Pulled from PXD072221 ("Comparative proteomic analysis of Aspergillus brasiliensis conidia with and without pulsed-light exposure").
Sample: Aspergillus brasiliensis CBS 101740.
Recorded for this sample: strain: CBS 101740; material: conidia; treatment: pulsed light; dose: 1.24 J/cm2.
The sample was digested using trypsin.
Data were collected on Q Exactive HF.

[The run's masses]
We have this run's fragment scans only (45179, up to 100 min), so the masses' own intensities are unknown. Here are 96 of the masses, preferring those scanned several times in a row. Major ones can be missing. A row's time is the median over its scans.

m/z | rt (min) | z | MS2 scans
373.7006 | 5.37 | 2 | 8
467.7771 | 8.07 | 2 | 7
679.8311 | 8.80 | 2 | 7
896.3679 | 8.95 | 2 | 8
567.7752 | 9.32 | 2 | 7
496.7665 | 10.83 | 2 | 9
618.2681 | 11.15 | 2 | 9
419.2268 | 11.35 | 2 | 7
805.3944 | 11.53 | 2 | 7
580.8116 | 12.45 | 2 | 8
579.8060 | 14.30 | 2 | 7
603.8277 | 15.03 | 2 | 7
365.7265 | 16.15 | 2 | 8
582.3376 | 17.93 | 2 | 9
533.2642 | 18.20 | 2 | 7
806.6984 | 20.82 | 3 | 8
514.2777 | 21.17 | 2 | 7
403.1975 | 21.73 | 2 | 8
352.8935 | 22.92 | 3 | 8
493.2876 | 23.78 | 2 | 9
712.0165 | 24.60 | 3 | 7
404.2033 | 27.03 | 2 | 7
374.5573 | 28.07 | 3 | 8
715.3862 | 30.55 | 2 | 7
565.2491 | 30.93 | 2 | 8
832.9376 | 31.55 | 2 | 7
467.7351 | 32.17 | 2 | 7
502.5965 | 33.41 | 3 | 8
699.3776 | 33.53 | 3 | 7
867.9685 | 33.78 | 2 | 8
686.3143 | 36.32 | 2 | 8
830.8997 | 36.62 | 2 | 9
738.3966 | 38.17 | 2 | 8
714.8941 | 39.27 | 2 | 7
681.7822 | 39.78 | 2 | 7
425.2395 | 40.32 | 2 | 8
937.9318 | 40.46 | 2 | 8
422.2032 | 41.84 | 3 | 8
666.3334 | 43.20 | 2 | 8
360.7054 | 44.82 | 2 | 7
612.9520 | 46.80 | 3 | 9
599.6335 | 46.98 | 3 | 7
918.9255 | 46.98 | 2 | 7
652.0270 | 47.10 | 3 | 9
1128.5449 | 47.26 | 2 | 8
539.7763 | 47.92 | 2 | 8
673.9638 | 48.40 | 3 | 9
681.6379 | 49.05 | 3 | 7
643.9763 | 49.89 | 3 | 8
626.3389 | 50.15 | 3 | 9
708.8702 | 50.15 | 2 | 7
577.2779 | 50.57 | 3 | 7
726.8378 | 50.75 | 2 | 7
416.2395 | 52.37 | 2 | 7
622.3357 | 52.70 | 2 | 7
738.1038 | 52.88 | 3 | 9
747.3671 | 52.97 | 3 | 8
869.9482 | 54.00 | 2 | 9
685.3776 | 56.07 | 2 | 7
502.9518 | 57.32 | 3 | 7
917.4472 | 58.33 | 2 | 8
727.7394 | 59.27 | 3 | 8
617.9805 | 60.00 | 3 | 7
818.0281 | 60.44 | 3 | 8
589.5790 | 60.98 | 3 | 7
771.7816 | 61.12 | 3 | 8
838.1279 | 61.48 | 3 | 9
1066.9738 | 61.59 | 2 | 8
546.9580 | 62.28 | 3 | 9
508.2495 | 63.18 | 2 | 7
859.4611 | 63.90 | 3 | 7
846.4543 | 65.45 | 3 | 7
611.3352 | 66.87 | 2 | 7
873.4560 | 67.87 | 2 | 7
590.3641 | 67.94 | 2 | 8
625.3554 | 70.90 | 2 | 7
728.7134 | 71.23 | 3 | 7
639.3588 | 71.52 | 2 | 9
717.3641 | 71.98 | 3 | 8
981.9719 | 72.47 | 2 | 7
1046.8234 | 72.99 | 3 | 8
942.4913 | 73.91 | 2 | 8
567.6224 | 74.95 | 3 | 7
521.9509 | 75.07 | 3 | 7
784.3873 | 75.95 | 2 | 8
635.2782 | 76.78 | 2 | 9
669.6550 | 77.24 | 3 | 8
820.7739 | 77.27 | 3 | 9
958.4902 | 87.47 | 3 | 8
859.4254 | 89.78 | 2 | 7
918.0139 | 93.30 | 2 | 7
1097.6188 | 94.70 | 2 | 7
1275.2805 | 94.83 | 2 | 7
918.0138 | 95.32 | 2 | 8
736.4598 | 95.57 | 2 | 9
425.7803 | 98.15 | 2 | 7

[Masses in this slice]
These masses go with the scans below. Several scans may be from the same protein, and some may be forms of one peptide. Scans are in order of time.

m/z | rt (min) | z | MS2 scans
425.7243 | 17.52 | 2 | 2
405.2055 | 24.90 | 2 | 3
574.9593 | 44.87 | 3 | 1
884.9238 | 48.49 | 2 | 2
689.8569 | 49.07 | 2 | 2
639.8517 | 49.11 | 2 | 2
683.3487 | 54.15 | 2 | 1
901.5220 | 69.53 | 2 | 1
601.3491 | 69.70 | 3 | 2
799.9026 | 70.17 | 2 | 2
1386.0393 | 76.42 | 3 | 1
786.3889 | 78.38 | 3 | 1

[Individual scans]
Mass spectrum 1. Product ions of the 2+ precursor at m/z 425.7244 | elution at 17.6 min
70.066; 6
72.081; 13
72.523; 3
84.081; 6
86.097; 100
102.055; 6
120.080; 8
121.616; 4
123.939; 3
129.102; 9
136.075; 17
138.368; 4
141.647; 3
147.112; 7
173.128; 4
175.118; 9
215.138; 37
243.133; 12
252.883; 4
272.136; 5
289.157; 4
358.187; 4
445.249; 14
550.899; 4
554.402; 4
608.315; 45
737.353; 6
Top hit: IEYGVNR
How sure: 99%
Peak labels: 86.10: Imm-L/I | 608.32: y5 | 215.14: a2 | 136.08: Imm-Y | 445.25: y4 | 72.08: Imm-V | 243.13: b2 | 175.12: y1 | 737.35: y6 | 102.06: Imm-E | 272.14: y2-NH3 | 289.16: y2

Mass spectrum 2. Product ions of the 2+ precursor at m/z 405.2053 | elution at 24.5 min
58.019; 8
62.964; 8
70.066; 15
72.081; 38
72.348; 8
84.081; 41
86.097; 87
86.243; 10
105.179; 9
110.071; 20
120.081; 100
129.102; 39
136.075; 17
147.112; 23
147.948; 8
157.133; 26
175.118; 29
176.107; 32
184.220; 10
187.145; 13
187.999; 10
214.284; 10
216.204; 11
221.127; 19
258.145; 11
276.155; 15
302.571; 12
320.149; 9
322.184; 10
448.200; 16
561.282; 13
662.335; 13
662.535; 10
Top hit: FTIGDEK
How sure: 99%
Peak labels: 120.08: Imm-F | 86.10: Imm-L/I | 84.08: Imm-K-NH3 | 129.10: y1-H2O | 147.11: y1 | 221.13: a2 | 448.20: y4 | 276.16: y2 | 561.28: y5 | 662.34: y6 | 258.15: y2-H2O

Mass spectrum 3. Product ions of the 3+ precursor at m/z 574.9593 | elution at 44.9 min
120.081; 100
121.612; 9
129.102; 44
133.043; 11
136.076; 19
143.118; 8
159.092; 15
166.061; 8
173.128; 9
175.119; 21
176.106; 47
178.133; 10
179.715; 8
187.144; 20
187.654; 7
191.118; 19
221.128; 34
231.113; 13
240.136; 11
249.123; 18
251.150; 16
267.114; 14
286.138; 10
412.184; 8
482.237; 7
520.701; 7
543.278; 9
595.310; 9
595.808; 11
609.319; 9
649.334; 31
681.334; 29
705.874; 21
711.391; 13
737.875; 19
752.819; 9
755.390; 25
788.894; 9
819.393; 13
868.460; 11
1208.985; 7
Top hit: FTIGDEKLHNVFM(+15.99)R
How sure: 90%
Peak labels: 120.08: Imm-F | 221.13: a2 | 649.33: y11-CH4SO 2+ | 681.33: y11 2+ | 755.39: y6-CH4SO | 705.87: y12-CH4SO 2+ | 175.12: y1 | 737.88: y12 2+ | 249.12: b2 | 231.11: b2-H2O | 819.39: y6 | 595.81: y9 2+ isotope | 286.14: IGD internal | 595.31: y9 2+

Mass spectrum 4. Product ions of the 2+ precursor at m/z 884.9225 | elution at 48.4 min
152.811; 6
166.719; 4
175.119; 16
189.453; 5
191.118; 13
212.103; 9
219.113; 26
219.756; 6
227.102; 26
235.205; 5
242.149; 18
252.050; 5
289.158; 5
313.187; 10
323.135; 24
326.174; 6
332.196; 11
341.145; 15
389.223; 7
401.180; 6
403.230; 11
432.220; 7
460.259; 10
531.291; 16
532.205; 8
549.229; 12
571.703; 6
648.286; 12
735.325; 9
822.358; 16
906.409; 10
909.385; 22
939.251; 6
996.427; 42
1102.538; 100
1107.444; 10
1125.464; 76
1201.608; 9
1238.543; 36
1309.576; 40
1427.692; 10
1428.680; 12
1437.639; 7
Top hit: AFLQAIESSSSSEQER
How sure: 99%
Peak labels: 1125.46: y10 | 996.43: y9 | 1309.58: y12 | 1238.54: y11 | 219.11: b2 | 909.39: y8 | 242.15: LQ internal | 531.29: b5 | 175.12: y1 | 822.36: y7 | 191.12: a2 | 648.29: y5 | 332.20: b3 | 460.26: b4 | 1107.44: y10-H2O | 313.19: LQA internal | 735.33: y6 | 432.22: y3 | 1437.64: y13

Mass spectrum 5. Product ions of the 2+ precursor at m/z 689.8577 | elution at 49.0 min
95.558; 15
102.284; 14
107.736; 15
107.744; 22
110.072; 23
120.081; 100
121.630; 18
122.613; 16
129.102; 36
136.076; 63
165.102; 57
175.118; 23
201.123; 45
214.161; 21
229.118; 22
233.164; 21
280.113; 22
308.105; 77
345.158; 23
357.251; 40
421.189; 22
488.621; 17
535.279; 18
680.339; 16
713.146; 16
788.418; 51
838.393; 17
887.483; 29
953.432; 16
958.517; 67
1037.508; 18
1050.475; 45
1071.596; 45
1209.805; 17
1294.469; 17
Top hit: FC(+57.02)LAVSQSEPIK
How sure: 90%
Peak labels: 120.08: Imm-F | 308.11: b2 | 958.52: y9 | 788.42: y7 | 1071.60: y10 | 357.25: y3 | 129.10: y1-H2O | 887.48: y8 | 345.16: C(+57.02)LA internal | 280.11: a2 | 421.19: b3

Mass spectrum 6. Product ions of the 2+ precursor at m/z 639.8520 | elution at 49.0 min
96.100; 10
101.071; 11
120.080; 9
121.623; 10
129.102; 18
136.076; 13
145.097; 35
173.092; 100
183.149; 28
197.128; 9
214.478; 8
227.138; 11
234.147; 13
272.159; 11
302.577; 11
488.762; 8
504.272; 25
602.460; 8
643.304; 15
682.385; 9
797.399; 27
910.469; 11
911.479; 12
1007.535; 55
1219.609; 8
Top hit: TAVPLDAYTISK
How sure: 90%
Peak labels: 173.09: b2 | 1007.54: y9 | 145.10: a2 | 797.40: y7 | 504.27: y9 2+ | 129.10: y1-H2O | 136.08: Imm-Y | 234.15: y2 | 272.16: b3 | 682.39: y6 | 197.13: VP internal

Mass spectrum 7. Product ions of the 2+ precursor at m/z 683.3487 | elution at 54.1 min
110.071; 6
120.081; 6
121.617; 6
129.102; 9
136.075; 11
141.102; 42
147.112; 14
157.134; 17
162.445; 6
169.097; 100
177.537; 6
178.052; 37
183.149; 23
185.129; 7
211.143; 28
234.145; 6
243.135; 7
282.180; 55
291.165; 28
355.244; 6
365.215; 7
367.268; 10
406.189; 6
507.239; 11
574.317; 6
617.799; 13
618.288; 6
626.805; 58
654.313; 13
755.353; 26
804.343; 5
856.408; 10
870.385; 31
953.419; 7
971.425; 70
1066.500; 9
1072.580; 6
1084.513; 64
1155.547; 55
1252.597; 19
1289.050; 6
Top hit: IPALTDTFTDGSK
How sure: 99%
Peak labels: 169.10: PA internal | 971.43: y9 | 1084.51: y10 | 626.81: y12 2+ | 282.18: b3 | 1155.55: y11 | 141.10: PA-CO internal | 870.39: y8 | 211.14: b2 | 291.17: y3 | 755.35: y7 | 183.15: a2 | 1252.60: y12 | 157.13: AL-CO internal | 147.11: y1 | 617.80: y12-H2O 2+ | 654.31: y6 | 507.24: y5 | 1066.50: y10-H2O | 129.10: y1-H2O | 953.42: y9-H2O | 185.13: AL internal | 120.08: Imm-F | 234.15: y2 | 406.19: y4 | 618.29: y12-NH3 2+

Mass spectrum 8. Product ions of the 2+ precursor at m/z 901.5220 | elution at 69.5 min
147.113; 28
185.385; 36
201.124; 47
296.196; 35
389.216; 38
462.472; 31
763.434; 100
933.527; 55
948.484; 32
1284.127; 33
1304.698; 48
Top hit: ISIALEELGLPYKVEK
How sure: 90%
Peak labels: 763.43: y6 | 933.53: y8 | 1304.70: y11 | 201.12: b2 | 389.22: PYK internal | 296.20: b3-H2O | 147.11: y1

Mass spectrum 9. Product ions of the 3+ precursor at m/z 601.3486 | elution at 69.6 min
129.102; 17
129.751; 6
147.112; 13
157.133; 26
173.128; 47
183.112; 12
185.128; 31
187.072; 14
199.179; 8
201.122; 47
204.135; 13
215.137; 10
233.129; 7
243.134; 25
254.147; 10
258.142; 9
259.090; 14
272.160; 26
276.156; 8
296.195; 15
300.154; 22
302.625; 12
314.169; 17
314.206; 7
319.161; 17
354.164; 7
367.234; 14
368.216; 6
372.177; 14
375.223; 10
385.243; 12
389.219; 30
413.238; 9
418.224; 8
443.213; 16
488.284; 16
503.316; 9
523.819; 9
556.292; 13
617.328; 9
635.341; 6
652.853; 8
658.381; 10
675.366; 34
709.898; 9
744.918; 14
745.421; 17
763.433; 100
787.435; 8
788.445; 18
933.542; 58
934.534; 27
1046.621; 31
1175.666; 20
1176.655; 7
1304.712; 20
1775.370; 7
The same neutral mass as scan 8, in a different charge state and at about the same time. Shared peaks include that scan's b2, y1, y6, y8 and y11.
Top hit: ISIALEELGLPYKVEK
How sure: 99%
Peak labels: 763.43: y6 | 933.54: y8 | 173.13: a2 | 201.12: b2 | 185.13: IA internal | 1046.62: y9 | 389.22: PYK internal | 272.16: SIA internal | 157.13: IA-CO internal | 243.13: LE internal | 300.15: ELG internal | 1304.71: y11 | 1175.67: y10 | 745.42: y6-H2O | 129.10: y1-H2O | 314.17: ALE internal | 443.21: ALEE internal | 488.28: PYKV internal | 296.20: b3-H2O | 744.92: y13 2+ | 367.23: b4-H2O | 259.09: EE internal | 372.18: LEE internal | 147.11: y1 | 183.11: b2-H2O | 385.24: b4 | 375.22: y3 | 254.15: SIA-H2O internal | 215.14: LE-CO internal | 258.14: y2-H2O | 523.82: y9 2+ | 503.32: y4 | 413.24: ELGL internal | 617.33: PYKVE internal | 276.16: y2 | 652.85: y11 2+ | 354.16: LEE-H2O internal | 314.21: b3

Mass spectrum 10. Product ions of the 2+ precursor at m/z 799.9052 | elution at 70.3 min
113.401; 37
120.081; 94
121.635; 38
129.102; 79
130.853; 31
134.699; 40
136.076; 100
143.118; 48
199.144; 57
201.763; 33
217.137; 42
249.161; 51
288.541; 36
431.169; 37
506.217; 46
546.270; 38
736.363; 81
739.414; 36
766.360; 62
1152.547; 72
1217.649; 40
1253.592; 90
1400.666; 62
Top hit: VVFTGDTLFIGGC(+57.02)GR
How sure: 90%
Peak labels: 120.08: Imm-F | 1253.59: y12 | 1152.55: y11 | 1400.67: y13 | 766.36: y7 | 199.14: b2 | 506.22: y5

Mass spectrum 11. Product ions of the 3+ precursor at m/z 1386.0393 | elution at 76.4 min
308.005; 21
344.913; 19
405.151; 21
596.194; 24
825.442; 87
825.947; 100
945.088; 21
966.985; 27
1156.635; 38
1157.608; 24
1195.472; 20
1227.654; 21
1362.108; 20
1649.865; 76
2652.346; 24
Top hit: GNNYAYLVTDEPTKESVIIDPANPPEVAPTLQSQINAGK at M+2
How sure: 55%
Runners-up: anything else, probability 45%
Peak labels: 825.95: y16 2+ isotope | 825.44: y16 2+ | 1649.87: y16 | 1156.64: y11 | 1227.65: y12

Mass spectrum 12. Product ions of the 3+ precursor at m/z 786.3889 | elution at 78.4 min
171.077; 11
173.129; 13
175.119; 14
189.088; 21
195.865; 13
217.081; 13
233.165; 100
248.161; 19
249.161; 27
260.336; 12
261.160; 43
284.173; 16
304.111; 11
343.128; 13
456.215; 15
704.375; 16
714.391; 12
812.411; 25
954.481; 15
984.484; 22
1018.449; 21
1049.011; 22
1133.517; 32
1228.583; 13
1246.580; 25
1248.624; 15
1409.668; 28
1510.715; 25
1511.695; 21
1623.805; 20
Top hit: LFESGSILTYLAEQYDKDHK
How sure: 90%
Peak labels: 233.17: a2 | 261.16: b2 | 1133.52: y9 | 1409.67: y11 | 812.41: y13 2+ | 1510.72: y12 | 984.48: y17 2+ | 1049.01: y18 2+ | 189.09: ES-CO internal | 1623.81: y13 | 284.17: y2 | 217.08: ES internal | 1228.58: y10-H2O

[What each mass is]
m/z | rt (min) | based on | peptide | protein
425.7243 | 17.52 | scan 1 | IEYGVNR | Glutathione S-transferase (A0A1L9UWS4)
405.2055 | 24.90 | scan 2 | FTIGDEK | hydroxyacylglutathione hydrolase (A0A1L9V054)
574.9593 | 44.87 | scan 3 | FTIGDEKLHNVFM(+15.99)R | hydroxyacylglutathione hydrolase (A0A1L9V054)
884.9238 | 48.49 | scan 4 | AFLQAIESSSSSEQER | Uncharacterized protein (A0A1L9U7X2)
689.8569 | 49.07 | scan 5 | FC(+57.02)LAVSQSEPIK | hydroxyacylglutathione hydrolase (A0A1L9V054)
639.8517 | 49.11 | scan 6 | TAVPLDAYTISK | Uncharacterized protein (A0A1L9U7X2)
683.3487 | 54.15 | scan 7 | IPALTDTFTDGSK | Glutathione S-transferase (A0A1L9UWS4)
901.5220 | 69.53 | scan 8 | ISIALEELGLPYKVEK | Glutathione S-transferase (A0A1L9UWS4)
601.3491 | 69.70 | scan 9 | ISIALEELGLPYKVEK | Glutathione S-transferase (A0A1L9UWS4)
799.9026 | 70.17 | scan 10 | VVFTGDTLFIGGC(+57.02)GR | hydroxyacylglutathione hydrolase (A0A1L9V054)
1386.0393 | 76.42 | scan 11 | GNNYAYLVTDEPTKESVIIDPANPPEVAPTLQSQINAGK at M+2 (uncertain) | hydroxyacylglutathione hydrolase (A0A1L9V054), if the peptide is right
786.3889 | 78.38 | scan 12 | LFESGSILTYLAEQYDKDHK | Glutathione S-transferase (A0A1L9UWS4)

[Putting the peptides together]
- Scans 1, 7, 8, 9 and 12: 4 peptides of Glutathione S-transferase (ASPBRDRAFT_38559, A0A1L9UWS4). These scans cover residues 19-34, 56-68, 71-90 and 132-138 of its 250 residues.
- Scans 2, 3, 5 and 10: 4 peptides of hydroxyacylglutathione hydrolase (ASPBRDRAFT_202333, A0A1L9V054). These scans cover residues 530-544, 583-594 and 610-623 of its 652 residues. Scan 11 may belong here too.
- Scans 4 and 6: 2 peptides of Uncharacterized protein (ASPBRDRAFT_78426, A0A1L9U7X2). These scans cover residues 161-176 and 189-200 of its 306 residues.